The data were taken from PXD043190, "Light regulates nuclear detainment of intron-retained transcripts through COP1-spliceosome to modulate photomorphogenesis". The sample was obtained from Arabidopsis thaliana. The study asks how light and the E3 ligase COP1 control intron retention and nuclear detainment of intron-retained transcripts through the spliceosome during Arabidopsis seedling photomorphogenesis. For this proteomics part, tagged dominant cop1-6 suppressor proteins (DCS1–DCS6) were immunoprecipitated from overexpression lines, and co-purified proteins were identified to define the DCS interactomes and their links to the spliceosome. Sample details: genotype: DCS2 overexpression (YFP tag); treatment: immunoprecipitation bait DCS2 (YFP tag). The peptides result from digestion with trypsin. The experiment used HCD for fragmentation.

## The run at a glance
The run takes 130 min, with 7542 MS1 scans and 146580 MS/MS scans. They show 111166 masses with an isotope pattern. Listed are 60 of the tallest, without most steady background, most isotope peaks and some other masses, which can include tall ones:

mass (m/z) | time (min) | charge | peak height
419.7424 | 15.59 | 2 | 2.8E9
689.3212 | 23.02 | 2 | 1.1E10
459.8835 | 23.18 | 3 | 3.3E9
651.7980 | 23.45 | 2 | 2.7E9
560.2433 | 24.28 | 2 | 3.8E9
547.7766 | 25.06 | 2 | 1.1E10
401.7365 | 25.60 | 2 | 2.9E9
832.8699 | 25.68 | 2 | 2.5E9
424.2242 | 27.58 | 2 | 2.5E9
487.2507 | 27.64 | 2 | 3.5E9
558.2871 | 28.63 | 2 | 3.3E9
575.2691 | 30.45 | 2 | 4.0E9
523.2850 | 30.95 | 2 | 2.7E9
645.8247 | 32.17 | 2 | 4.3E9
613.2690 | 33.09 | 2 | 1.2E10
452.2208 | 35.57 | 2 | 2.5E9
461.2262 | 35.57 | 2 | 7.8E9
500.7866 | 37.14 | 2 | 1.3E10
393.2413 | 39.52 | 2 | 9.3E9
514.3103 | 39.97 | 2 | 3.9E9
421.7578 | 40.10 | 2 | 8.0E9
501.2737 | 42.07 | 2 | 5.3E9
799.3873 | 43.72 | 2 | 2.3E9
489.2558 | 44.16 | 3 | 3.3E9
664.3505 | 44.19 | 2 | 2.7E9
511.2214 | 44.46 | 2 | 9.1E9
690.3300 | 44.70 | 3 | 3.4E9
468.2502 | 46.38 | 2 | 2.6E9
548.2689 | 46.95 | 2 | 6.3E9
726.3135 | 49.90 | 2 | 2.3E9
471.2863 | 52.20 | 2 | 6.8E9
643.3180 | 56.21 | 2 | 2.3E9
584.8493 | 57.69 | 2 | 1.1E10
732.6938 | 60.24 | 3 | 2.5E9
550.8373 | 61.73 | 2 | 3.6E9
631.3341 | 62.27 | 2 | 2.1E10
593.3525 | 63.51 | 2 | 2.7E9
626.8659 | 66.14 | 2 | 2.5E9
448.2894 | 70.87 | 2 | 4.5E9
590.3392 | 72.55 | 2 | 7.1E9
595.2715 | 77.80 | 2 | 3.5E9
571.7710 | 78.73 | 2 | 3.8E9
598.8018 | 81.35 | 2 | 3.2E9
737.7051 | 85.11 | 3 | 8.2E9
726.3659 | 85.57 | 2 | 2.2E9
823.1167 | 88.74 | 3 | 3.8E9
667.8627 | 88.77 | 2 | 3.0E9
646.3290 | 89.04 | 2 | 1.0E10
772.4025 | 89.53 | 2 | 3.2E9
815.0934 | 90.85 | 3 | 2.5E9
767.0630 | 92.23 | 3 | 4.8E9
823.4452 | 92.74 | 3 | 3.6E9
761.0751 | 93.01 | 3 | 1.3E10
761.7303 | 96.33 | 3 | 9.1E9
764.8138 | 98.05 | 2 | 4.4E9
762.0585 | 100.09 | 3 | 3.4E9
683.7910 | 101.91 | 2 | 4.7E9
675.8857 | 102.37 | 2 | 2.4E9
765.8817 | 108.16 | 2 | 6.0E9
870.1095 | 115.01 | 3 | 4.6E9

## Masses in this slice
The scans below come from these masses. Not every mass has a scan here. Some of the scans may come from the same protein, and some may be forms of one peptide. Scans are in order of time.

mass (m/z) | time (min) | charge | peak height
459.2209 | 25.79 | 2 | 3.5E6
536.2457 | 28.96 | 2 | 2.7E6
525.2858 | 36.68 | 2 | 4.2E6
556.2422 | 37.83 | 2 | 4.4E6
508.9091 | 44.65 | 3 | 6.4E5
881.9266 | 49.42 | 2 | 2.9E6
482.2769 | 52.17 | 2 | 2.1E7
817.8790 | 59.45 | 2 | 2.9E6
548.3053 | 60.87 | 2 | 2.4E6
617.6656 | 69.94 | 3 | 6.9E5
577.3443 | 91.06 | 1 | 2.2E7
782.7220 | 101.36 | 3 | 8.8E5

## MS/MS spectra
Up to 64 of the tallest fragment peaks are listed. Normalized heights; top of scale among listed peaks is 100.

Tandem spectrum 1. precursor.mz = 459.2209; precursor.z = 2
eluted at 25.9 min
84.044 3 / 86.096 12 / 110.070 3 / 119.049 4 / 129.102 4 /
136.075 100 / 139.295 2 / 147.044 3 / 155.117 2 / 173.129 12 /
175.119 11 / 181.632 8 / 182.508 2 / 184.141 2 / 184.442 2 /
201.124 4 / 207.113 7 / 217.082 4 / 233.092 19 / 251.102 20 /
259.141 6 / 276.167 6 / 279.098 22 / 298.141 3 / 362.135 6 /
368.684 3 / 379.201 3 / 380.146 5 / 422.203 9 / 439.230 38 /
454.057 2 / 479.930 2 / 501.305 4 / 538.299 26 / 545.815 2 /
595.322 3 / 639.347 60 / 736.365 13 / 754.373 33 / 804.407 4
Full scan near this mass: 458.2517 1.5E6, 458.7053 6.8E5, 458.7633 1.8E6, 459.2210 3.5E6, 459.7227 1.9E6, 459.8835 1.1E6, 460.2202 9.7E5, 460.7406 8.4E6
First choice: YDTVYTR (prob. 99%)
Source protein: Protein TAB2 homolog, chloroplastic (ATAB2, Q9SFB3)
Fragment assignments:
84.044 3 ? / 86.096 12 ? / 110.070 3 ? / 119.049 4 ? / 129.102 4 ? /
136.075 100 immonium Y / 139.295 2 ? / 147.044 3 ? / 155.117 2 ? / 173.129 12 internal TV-CO /
175.119 11 y1 / 181.632 8 ? / 182.508 2 ? / 184.141 2 ? / 184.442 2 ? /
201.124 4 internal TV / 207.113 7 ? / 217.082 4 internal DT / 233.092 19 ? / 251.102 20 a2 /
259.141 6 y2-NH3 / 276.167 6 y2 / 279.098 22 b2 / 298.141 3 ? / 362.135 6 b3-H2O /
368.684 3 y6-H2O 2+ / 379.201 3 ? / 380.146 5 b3 / 422.203 9 y3-NH3 / 439.230 38 y3 /
454.057 2 ? / 479.930 2 ? / 501.305 4 ? / 538.299 26 y4 / 545.815 2 ? /
595.322 3 ? / 639.347 60 y5 / 736.365 13 y6-H2O / 754.373 33 y6 / 804.407 4 ?

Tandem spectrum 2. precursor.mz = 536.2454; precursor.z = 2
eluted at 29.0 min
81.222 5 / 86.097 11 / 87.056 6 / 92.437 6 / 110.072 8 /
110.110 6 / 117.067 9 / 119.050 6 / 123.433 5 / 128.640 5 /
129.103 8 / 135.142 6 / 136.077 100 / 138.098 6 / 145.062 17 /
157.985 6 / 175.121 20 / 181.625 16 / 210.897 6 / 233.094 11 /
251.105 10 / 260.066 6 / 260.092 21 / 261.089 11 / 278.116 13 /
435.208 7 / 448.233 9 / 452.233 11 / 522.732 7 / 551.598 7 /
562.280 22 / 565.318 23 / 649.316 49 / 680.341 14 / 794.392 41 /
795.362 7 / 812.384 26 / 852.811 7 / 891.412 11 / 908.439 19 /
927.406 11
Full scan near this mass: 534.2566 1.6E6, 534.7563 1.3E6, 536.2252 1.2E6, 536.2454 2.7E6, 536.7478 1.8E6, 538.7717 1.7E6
First choice: YNNDLNYR (prob. 99%)
Source protein: Probable CCR4-associated factor 1 homolog 10 (CAF1-10, Q9LEU4)
Fragment assignments:
81.222 5 ? / 86.097 11 immonium L/I / 87.056 6 immonium N / 92.437 6 ? / 110.072 8 ? /
110.110 6 ? / 117.067 9 ? / 119.050 6 ? / 123.433 5 ? / 128.640 5 ? /
129.103 8 ? / 135.142 6 ? / 136.077 100 immonium Y / 138.098 6 ? / 145.062 17 ? /
157.985 6 ? / 175.121 20 y1 / 181.625 16 ? / 210.897 6 ? / 233.094 11 ? /
251.105 10 ? / 260.066 6 ? / 260.092 21 ? / 261.089 11 b2-NH3 / 278.116 13 b2 /
435.208 7 y3-NH3 / 448.233 9 ? / 452.233 11 y3 / 522.732 7 ? / 551.598 7 ? /
562.280 22 ? / 565.318 23 y4 / 649.316 49 ? / 680.341 14 y5 / 794.392 41 y6 /
795.362 7 ? / 812.384 26 ? / 852.811 7 ? / 891.412 11 y7-NH3 / 908.439 19 y7 /
927.406 11 ?

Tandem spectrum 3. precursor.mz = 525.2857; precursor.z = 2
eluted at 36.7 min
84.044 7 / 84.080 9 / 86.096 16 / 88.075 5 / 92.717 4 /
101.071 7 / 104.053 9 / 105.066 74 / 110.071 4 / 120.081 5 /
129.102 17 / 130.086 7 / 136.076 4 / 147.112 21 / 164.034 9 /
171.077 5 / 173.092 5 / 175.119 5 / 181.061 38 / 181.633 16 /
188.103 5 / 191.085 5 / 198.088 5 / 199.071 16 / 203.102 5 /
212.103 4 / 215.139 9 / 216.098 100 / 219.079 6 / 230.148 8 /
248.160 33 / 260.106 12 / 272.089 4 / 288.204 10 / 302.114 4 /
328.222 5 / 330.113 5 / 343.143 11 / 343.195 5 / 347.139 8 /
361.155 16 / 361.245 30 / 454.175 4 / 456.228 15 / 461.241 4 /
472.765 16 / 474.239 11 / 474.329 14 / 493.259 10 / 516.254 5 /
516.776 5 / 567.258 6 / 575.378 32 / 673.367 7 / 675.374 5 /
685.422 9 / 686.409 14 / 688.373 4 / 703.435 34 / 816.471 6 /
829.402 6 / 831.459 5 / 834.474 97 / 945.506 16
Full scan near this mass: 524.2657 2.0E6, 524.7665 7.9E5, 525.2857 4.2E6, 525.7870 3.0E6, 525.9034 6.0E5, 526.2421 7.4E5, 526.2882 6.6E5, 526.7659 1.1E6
First choice: SQMQTIITK (prob. 99%)
Source protein: Protein TAB2 homolog, chloroplastic (ATAB2, Q9SFB3)
Fragment assignments:
84.044 7 immonium Q-NH3 / 84.080 9 immonium K-NH3 / 86.096 16 immonium L/I / 88.075 5 ? / 92.717 4 ? /
101.071 7 immonium Q / 104.053 9 immonium M / 105.066 74 ? / 110.071 4 ? / 120.081 5 ? /
129.102 17 y1-H2O / 130.086 7 y1-NH3 / 136.076 4 ? / 147.112 21 y1 / 164.034 9 ? /
171.077 5 ? / 173.092 5 ? / 175.119 5 ? / 181.061 38 ? / 181.633 16 ? /
188.103 5 a2 / 191.085 5 ? / 198.088 5 b2-H2O / 199.071 16 b2-NH3 / 203.102 5 ? /
212.103 4 ? / 215.139 9 internal TI / 216.098 100 b2 / 219.079 6 ? / 230.148 8 y2-H2O /
248.160 33 y2 / 260.106 12 internal QM / 272.089 4 ? / 288.204 10 ? / 302.114 4 ? /
328.222 5 internal TII / 330.113 5 b3-NH3 / 343.143 11 internal MQT-H2O / 343.195 5 internal QTI / 347.139 8 b3 /
361.155 16 internal MQT / 361.245 30 y3 / 454.175 4 ? / 456.228 15 ? / 461.241 4 ? /
472.765 16 y8-H2O 2+ / 474.239 11 internal MQTI / 474.329 14 y4 / 493.259 10 ? / 516.254 5 ? /
516.776 5 precursor-NH3 2+ / 567.258 6 ? / 575.378 32 y5 / 673.367 7 ? / 675.374 5 ? /
685.422 9 y6-H2O / 686.409 14 y6-NH3 / 688.373 4 ? / 703.435 34 y6 / 816.471 6 y7-H2O /
829.402 6 ? / 831.459 5 ? / 834.474 97 y7 / 945.506 16 y8-NH3

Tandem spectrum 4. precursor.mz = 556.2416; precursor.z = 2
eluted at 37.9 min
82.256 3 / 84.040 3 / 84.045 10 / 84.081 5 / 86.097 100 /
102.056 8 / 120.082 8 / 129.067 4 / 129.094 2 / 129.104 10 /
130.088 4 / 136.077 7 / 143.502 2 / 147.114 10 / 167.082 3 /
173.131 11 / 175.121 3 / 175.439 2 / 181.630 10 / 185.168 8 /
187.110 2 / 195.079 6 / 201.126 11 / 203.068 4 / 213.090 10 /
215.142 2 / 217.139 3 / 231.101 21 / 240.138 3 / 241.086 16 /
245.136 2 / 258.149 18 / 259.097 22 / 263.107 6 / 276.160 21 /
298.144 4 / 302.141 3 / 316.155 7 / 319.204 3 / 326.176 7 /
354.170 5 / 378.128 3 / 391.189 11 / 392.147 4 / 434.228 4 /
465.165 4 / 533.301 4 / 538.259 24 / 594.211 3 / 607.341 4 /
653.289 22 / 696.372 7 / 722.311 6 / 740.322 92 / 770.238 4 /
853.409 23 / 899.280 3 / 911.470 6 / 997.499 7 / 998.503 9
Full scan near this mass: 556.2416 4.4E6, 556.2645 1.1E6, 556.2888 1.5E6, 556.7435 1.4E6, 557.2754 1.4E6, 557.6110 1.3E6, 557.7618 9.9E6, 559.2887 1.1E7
First choice: EEISDFDEK (prob. 99%)
Source protein: Protein TAB2 homolog, chloroplastic (ATAB2, Q9SFB3)
Fragment assignments:
82.256 3 ? / 84.040 3 ? / 84.045 10 immonium E-H2O / 84.081 5 immonium K-NH3 / 86.097 100 immonium L/I /
102.056 8 a1 / 120.082 8 immonium F / 129.067 4 ? / 129.094 2 ? / 129.104 10 y1-H2O /
130.088 4 y1-NH3 / 136.077 7 ? / 143.502 2 ? / 147.114 10 y1 / 167.082 3 ? /
173.131 11 internal IS-CO / 175.121 3 ? / 175.439 2 ? / 181.630 10 ? / 185.168 8 ? /
187.110 2 ? / 195.079 6 ? / 201.126 11 internal IS / 203.068 4 internal SD / 213.090 10 ? /
215.142 2 ? / 217.139 3 ? / 231.101 21 a2 / 240.138 3 ? / 241.086 16 b2-H2O /
245.136 2 ? / 258.149 18 y2-H2O / 259.097 22 b2 / 263.107 6 internal DF / 276.160 21 y2 /
298.144 4 internal ISD-H2O / 302.141 3 ? / 316.155 7 internal ISD / 319.204 3 ? / 326.176 7 ? /
354.170 5 b3-H2O / 378.128 3 ? / 391.189 11 y3 / 392.147 4 ? / 434.228 4 ? /
465.165 4 ? / 533.301 4 ? / 538.259 24 y4 / 594.211 3 ? / 607.341 4 ? /
653.289 22 y5 / 696.372 7 ? / 722.311 6 y6-H2O / 740.322 92 y6 / 770.238 4 ? /
853.409 23 y7 / 899.280 3 ? / 911.470 6 ? / 997.499 7 ? / 998.503 9 ?

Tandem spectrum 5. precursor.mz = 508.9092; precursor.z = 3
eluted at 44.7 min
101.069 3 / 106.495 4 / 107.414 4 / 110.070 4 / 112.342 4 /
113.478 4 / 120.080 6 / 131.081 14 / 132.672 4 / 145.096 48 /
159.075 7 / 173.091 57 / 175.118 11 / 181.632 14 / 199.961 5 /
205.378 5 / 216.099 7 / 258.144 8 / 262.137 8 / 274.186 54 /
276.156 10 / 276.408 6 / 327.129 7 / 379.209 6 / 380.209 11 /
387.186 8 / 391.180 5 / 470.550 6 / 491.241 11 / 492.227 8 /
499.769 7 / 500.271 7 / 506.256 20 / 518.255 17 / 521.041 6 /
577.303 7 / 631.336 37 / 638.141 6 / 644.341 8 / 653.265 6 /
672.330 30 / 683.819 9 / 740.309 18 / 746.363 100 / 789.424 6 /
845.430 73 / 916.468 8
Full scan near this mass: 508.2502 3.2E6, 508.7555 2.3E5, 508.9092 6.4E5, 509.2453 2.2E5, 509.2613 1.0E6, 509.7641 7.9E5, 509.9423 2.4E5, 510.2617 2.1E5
Compared with scan 4, this peptide measures about 413.24 Da heavier. Shared peaks include that scan's y2, y3 and y6. Moved by the same mass: that scan's b2 to 672.33 (b6 here).
First choice: SAVREEISDFDEK (prob. 99%)
Source protein: Protein TAB2 homolog, chloroplastic (ATAB2, Q9SFB3)
Fragment assignments:
101.069 3 ? / 106.495 4 ? / 107.414 4 ? / 110.070 4 ? / 112.342 4 ? /
113.478 4 ? / 120.080 6 immonium F / 131.081 14 a2 / 132.672 4 ? / 145.096 48 ? /
159.075 7 b2 / 173.091 57 ? / 175.118 11 ? / 181.632 14 ? / 199.961 5 ? /
205.378 5 ? / 216.099 7 ? / 258.144 8 b3 / 262.137 8 ? / 274.186 54 ? /
276.156 10 y2 / 276.408 6 ? / 327.129 7 ? / 379.209 6 ? / 380.209 11 ? /
387.186 8 ? / 391.180 5 y3 / 470.550 6 ? / 491.241 11 ? / 492.227 8 ? /
499.769 7 ? / 500.271 7 ? / 506.256 20 ? / 518.255 17 ? / 521.041 6 ? /
577.303 7 ? / 631.336 37 ? / 638.141 6 ? / 644.341 8 ? / 653.265 6 y5 /
672.330 30 b6 / 683.819 9 y11 2+ / 740.309 18 y6 / 746.363 100 ? / 789.424 6 ? /
845.430 73 ? / 916.468 8 ?

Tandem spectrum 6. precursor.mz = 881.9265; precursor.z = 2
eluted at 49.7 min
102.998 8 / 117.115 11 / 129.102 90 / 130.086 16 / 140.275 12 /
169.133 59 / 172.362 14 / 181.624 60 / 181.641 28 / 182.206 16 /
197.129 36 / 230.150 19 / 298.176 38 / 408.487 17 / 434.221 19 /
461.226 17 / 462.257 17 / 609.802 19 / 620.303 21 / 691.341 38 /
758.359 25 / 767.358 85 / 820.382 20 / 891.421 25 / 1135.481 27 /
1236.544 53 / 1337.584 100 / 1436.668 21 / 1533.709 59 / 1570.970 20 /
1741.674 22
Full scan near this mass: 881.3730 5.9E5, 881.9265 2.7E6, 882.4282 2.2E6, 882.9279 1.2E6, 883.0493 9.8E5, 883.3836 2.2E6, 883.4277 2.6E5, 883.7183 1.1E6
First choice: KTPVTTDEAEAWESAK (prob. 99%)
Source protein: Protein TAB2 homolog, chloroplastic (ATAB2, Q9SFB3)
Fragment assignments:
102.998 8 ? / 117.115 11 ? / 129.102 90 y1-H2O / 130.086 16 y1-NH3 / 140.275 12 ? /
169.133 59 internal PV-CO / 172.362 14 ? / 181.624 60 ? / 181.641 28 ? / 182.206 16 ? /
197.129 36 internal PV / 230.150 19 b2 / 298.176 38 internal TPV / 408.487 17 ? / 434.221 19 y4 /
461.226 17 ? / 462.257 17 ? / 609.802 19 ? / 620.303 21 y5 / 691.341 38 y6 /
758.359 25 y14-H2O 2+ / 767.358 85 y14 2+ / 820.382 20 y7 / 891.421 25 y8 / 1135.481 27 y10 /
1236.544 53 y11 / 1337.584 100 y12 / 1436.668 21 y13 / 1533.709 59 y14 / 1570.970 20 ? /
1741.674 22 ?

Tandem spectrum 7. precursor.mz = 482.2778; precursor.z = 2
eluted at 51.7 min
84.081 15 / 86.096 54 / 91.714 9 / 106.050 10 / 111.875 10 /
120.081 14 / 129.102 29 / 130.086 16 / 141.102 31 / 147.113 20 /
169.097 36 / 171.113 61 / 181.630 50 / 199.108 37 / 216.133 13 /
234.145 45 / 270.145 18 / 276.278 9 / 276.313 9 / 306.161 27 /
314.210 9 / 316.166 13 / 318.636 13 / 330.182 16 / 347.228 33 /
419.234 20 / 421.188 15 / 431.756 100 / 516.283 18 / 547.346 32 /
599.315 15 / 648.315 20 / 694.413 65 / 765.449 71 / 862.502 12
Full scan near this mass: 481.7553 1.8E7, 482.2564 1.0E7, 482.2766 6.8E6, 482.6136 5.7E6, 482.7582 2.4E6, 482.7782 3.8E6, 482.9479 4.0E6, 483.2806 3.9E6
First choice: TPAFTVISK (prob. 99%)
Source protein: Protein argonaute 4 (AGO4, Q9ZVD5)
Fragment assignments:
84.081 15 immonium K-NH3 / 86.096 54 immonium L/I / 91.714 9 ? / 106.050 10 ? / 111.875 10 ? /
120.081 14 immonium F / 129.102 29 y1-H2O / 130.086 16 y1-NH3 / 141.102 31 internal PA-CO / 147.113 20 y1 /
169.097 36 internal PA / 171.113 61 a2 / 181.630 50 ? / 199.108 37 b2 / 216.133 13 y2-H2O /
234.145 45 y2 / 270.145 18 b3 / 276.278 9 ? / 276.313 9 ? / 306.161 27 ? /
314.210 9 internal TVI / 316.166 13 internal PAF / 318.636 13 ? / 330.182 16 ? / 347.228 33 y3 /
419.234 20 ? / 421.188 15 ? / 431.756 100 y8 2+ / 516.283 18 internal PAFTV / 547.346 32 y5 /
599.315 15 b6-H2O / 648.315 20 ? / 694.413 65 y6 / 765.449 71 y7 / 862.502 12 y8

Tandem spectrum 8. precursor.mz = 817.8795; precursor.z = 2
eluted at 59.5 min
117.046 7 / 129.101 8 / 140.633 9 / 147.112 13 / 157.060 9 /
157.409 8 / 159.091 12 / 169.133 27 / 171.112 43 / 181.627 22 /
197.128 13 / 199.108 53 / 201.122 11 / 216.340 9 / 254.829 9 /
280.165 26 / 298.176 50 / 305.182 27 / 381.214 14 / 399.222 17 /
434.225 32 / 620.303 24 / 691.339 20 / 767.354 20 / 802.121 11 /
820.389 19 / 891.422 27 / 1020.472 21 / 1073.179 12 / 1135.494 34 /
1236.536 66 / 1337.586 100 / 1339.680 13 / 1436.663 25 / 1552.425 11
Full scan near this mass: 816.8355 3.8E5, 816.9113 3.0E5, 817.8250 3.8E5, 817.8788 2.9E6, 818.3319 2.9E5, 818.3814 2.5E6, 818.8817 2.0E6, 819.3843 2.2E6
Against scan 6, this peptide measures about 128.09 Da lighter. The peaks in common include that scan's y6, y7, y8, y10, y11, y12, y13 and y14 2+.
First choice: TPVTTDEAEAWESAK (prob. 99%)
Source protein: Protein TAB2 homolog, chloroplastic (ATAB2, Q9SFB3)
Fragment assignments:
117.046 7 ? / 129.101 8 y1-H2O / 140.633 9 ? / 147.112 13 y1 / 157.060 9 ? /
157.409 8 ? / 159.091 12 immonium W / 169.133 27 internal PV-CO / 171.112 43 a2 / 181.627 22 ? /
197.128 13 internal PV / 199.108 53 b2 / 201.122 11 y2-NH3 / 216.340 9 ? / 254.829 9 ? /
280.165 26 b3-H2O / 298.176 50 b3 / 305.182 27 y3 / 381.214 14 b4-H2O / 399.222 17 b4 /
434.225 32 y4 / 620.303 24 y5 / 691.339 20 y6 / 767.354 20 y14 2+ / 802.121 11 ? /
820.389 19 y7 / 891.422 27 y8 / 1020.472 21 y9 / 1073.179 12 ? / 1135.494 34 y10 /
1236.536 66 y11 / 1337.586 100 y12 / 1339.680 13 ? / 1436.663 25 y13 / 1552.425 11 ?

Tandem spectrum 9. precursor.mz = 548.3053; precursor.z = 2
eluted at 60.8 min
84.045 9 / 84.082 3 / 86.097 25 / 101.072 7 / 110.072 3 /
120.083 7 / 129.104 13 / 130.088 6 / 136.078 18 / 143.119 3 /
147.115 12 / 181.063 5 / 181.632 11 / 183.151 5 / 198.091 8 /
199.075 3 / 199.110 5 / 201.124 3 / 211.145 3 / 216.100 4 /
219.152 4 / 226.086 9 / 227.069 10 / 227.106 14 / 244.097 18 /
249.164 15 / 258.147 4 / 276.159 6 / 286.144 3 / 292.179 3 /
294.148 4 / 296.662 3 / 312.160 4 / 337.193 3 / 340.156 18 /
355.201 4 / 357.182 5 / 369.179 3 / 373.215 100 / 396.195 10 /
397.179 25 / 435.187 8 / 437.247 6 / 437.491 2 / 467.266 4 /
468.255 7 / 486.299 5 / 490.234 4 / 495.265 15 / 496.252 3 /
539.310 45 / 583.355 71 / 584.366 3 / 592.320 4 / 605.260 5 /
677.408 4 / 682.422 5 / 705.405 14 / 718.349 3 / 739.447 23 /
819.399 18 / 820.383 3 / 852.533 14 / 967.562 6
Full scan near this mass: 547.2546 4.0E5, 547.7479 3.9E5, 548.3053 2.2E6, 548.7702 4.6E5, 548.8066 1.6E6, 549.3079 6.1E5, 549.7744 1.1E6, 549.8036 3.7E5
First choice: QDLGVPLPEK (prob. 99%)
Source protein: Protein TAB2 homolog, chloroplastic (ATAB2, Q9SFB3)
Fragment assignments:
84.045 9 immonium E-H2O / 84.082 3 immonium K-NH3 / 86.097 25 immonium L/I / 101.072 7 a1 / 110.072 3 ? /
120.083 7 ? / 129.104 13 y1-H2O / 130.088 6 y1-NH3 / 136.078 18 ? / 143.119 3 ? /
147.115 12 y1 / 181.063 5 ? / 181.632 11 ? / 183.151 5 internal PL-CO / 198.091 8 ? /
199.075 3 ? / 199.110 5 internal PE-CO / 201.124 3 ? / 211.145 3 internal PL / 216.100 4 a2 /
219.152 4 ? / 226.086 9 b2-H2O / 227.069 10 b2-NH3 / 227.106 14 internal PE / 244.097 18 b2 /
249.164 15 ? / 258.147 4 y2-H2O / 276.159 6 y2 / 286.144 3 internal DLG / 292.179 3 y5 2+ /
294.148 4 ? / 296.662 3 ? / 312.160 4 ? / 337.193 3 ? / 340.156 18 b3-NH3 /
355.201 4 y3-H2O / 357.182 5 b3 / 369.179 3 ? / 373.215 100 y3 / 396.195 10 b4-H2O /
397.179 25 b4-NH3 / 435.187 8 ? / 437.247 6 internal PLPE / 437.491 2 ? / 467.266 4 ? /
468.255 7 ? / 486.299 5 y4 / 490.234 4 ? / 495.265 15 b5-H2O / 496.252 3 b5-NH3 /
539.310 45 precursor-H2O 2+ / 583.355 71 y5 / 584.366 3 ? / 592.320 4 b6-H2O / 605.260 5 ? /
677.408 4 ? / 682.422 5 y6 / 705.405 14 b7-H2O / 718.349 3 ? / 739.447 23 y7 /
819.399 18 ? / 820.383 3 ? / 852.533 14 y8 / 967.562 6 y9

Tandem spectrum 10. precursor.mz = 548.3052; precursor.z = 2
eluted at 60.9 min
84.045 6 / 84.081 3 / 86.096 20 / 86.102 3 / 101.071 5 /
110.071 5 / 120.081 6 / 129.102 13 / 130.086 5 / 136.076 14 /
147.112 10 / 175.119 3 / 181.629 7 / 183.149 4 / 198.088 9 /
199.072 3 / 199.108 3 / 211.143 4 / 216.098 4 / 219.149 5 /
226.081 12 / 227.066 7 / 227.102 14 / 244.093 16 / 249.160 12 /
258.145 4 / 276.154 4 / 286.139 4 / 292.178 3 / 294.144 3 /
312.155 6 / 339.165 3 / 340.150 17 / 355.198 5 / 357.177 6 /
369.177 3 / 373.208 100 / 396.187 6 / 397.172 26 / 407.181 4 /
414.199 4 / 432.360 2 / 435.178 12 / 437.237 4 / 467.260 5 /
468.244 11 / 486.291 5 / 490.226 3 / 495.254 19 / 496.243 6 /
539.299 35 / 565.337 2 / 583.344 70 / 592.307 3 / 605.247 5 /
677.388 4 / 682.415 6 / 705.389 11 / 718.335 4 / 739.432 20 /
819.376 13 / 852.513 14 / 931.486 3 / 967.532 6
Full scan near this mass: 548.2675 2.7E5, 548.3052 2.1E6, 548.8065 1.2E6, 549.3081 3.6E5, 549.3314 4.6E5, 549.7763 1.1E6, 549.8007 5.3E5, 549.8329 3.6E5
The same precursor as scan 9 and at about the same time. The peaks in common include scan 9's y1, y2, y3, y4, y5, y5 2+, y6 and y7.
First choice: QDLGVPLPEK (prob. 99%)
Source protein: Protein TAB2 homolog, chloroplastic (ATAB2, Q9SFB3)
Fragment assignments:
84.045 6 immonium E-H2O / 84.081 3 immonium K-NH3 / 86.096 20 immonium L/I / 86.102 3 ? / 101.071 5 a1 /
110.071 5 ? / 120.081 6 ? / 129.102 13 y1-H2O / 130.086 5 y1-NH3 / 136.076 14 ? /
147.112 10 y1 / 175.119 3 ? / 181.629 7 ? / 183.149 4 internal PL-CO / 198.088 9 ? /
199.072 3 ? / 199.108 3 internal PE-CO / 211.143 4 internal PL / 216.098 4 a2 / 219.149 5 ? /
226.081 12 b2-H2O / 227.066 7 b2-NH3 / 227.102 14 internal PE / 244.093 16 b2 / 249.160 12 ? /
258.145 4 y2-H2O / 276.154 4 y2 / 286.139 4 internal DLG / 292.178 3 y5 2+ / 294.144 3 ? /
312.155 6 ? / 339.165 3 b3-H2O / 340.150 17 b3-NH3 / 355.198 5 y3-H2O / 357.177 6 b3 /
369.177 3 ? / 373.208 100 y3 / 396.187 6 b4-H2O / 397.172 26 b4-NH3 / 407.181 4 ? /
414.199 4 b4 / 432.360 2 ? / 435.178 12 ? / 437.237 4 internal PLPE / 467.260 5 ? /
468.244 11 ? / 486.291 5 y4 / 490.226 3 ? / 495.254 19 b5-H2O / 496.243 6 b5-NH3 /
539.299 35 precursor-H2O 2+ / 565.337 2 y5-H2O / 583.344 70 y5 / 592.307 3 b6-H2O / 605.247 5 ? /
677.388 4 ? / 682.415 6 y6 / 705.389 11 b7-H2O / 718.335 4 ? / 739.432 20 y7 /
819.376 13 ? / 852.513 14 y8 / 931.486 3 b9-H2O / 967.532 6 y9

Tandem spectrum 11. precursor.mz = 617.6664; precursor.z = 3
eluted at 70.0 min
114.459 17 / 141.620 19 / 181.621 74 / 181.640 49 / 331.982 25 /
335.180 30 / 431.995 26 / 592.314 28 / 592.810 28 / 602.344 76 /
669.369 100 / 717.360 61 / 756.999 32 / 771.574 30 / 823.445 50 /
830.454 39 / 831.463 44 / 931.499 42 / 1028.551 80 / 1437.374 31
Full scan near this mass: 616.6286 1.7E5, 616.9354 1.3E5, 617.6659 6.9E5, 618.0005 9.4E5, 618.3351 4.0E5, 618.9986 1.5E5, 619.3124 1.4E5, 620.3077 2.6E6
First choice: KGVQGAQPGPTLDWIQR (prob. 90%)
Source protein: PTI1-like tyrosine-protein kinase 3 (PTI13, B9DFG5)
Fragment assignments:
114.459 17 ? / 141.620 19 ? / 181.621 74 ? / 181.640 49 ? / 331.982 25 ? /
335.180 30 ? / 431.995 26 ? / 592.314 28 ? / 592.810 28 ? / 602.344 76 y4 /
669.369 100 b7 / 717.360 61 y5 / 756.999 32 ? / 771.574 30 ? / 823.445 50 b9 /
830.454 39 y6 / 831.463 44 ? / 931.499 42 y7 / 1028.551 80 y8 / 1437.374 31 ?

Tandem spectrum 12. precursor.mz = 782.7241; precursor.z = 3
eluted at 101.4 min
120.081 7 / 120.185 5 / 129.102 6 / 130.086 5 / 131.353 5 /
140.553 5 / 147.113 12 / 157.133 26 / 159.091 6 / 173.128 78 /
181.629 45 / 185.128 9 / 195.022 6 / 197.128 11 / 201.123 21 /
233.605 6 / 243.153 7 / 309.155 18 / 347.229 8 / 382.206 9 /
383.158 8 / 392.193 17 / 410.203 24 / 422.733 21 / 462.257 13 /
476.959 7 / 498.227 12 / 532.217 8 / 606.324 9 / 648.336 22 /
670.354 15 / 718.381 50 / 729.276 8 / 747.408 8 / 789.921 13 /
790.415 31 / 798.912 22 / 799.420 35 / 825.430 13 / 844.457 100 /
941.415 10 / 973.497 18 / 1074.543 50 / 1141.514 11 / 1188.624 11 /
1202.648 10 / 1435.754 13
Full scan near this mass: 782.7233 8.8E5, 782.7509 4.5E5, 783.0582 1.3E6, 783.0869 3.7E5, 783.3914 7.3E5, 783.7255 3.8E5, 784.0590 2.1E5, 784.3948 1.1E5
First choice: SIGGSGFGSPPNTLTEPVWDTVK (prob. 90%)
Source protein: Protein YIP4b (YIP4B, Q93VH1)
Fragment assignments:
120.081 7 immonium F / 120.185 5 ? / 129.102 6 y1-H2O / 130.086 5 y1-NH3 / 131.353 5 ? /
140.553 5 ? / 147.113 12 y1 / 157.133 26 ? / 159.091 6 immonium W / 173.128 78 a2 /
181.629 45 ? / 185.128 9 ? / 195.022 6 ? / 197.128 11 internal PV / 201.123 21 b2 /
233.605 6 ? / 243.153 7 ? / 309.155 18 internal PPN / 347.229 8 y3 / 382.206 9 ? /
383.158 8 ? / 392.193 17 ? / 410.203 24 internal PPNT / 422.733 21 y7 2+ / 462.257 13 y4 /
476.959 7 ? / 498.227 12 ? / 532.217 8 ? / 606.324 9 ? / 648.336 22 y5 /
670.354 15 ? / 718.381 50 ? / 729.276 8 ? / 747.408 8 y6 / 789.921 13 y14-H2O 2+ /
790.415 31 ? / 798.912 22 y14 2+ / 799.420 35 y14 2+ isotope / 825.430 13 ? / 844.457 100 y7 /
941.415 10 ? / 973.497 18 y8 / 1074.543 50 y9 / 1141.514 11 b13-H2O / 1188.624 11 ? /
1202.648 10 ? / 1435.754 13 ?

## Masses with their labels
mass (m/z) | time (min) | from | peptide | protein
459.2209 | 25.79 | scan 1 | YDTVYTR | ATAB2
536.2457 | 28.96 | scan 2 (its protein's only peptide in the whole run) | YNNDLNYR | CAF1-10 (rests on one peptide)
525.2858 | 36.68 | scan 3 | SQMQTIITK | ATAB2
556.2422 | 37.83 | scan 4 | EEISDFDEK | ATAB2
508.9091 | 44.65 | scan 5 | SAVREEISDFDEK | ATAB2
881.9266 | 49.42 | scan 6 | KTPVTTDEAEAWESAK | ATAB2
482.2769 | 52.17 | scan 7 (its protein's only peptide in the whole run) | TPAFTVISK | AGO4 (rests on one peptide)
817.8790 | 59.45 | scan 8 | TPVTTDEAEAWESAK | ATAB2
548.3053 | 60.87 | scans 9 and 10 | QDLGVPLPEK | ATAB2
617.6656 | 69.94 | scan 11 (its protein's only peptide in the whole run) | KGVQGAQPGPTLDWIQR | PTI13 (rests on one peptide)
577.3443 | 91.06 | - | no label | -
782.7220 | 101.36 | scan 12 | SIGGSGFGSPPNTLTEPVWDTVK | YIP4B

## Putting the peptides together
- Scans 1, 3, 4, 5, 6, 8, 9 and 10: 7 peptides of Protein TAB2 homolog, chloroplastic (ATAB2, Q9SFB3). These scans cover residues 146-155, 161-169, 195-201, 240-252 and 325-340 of its 374 residues.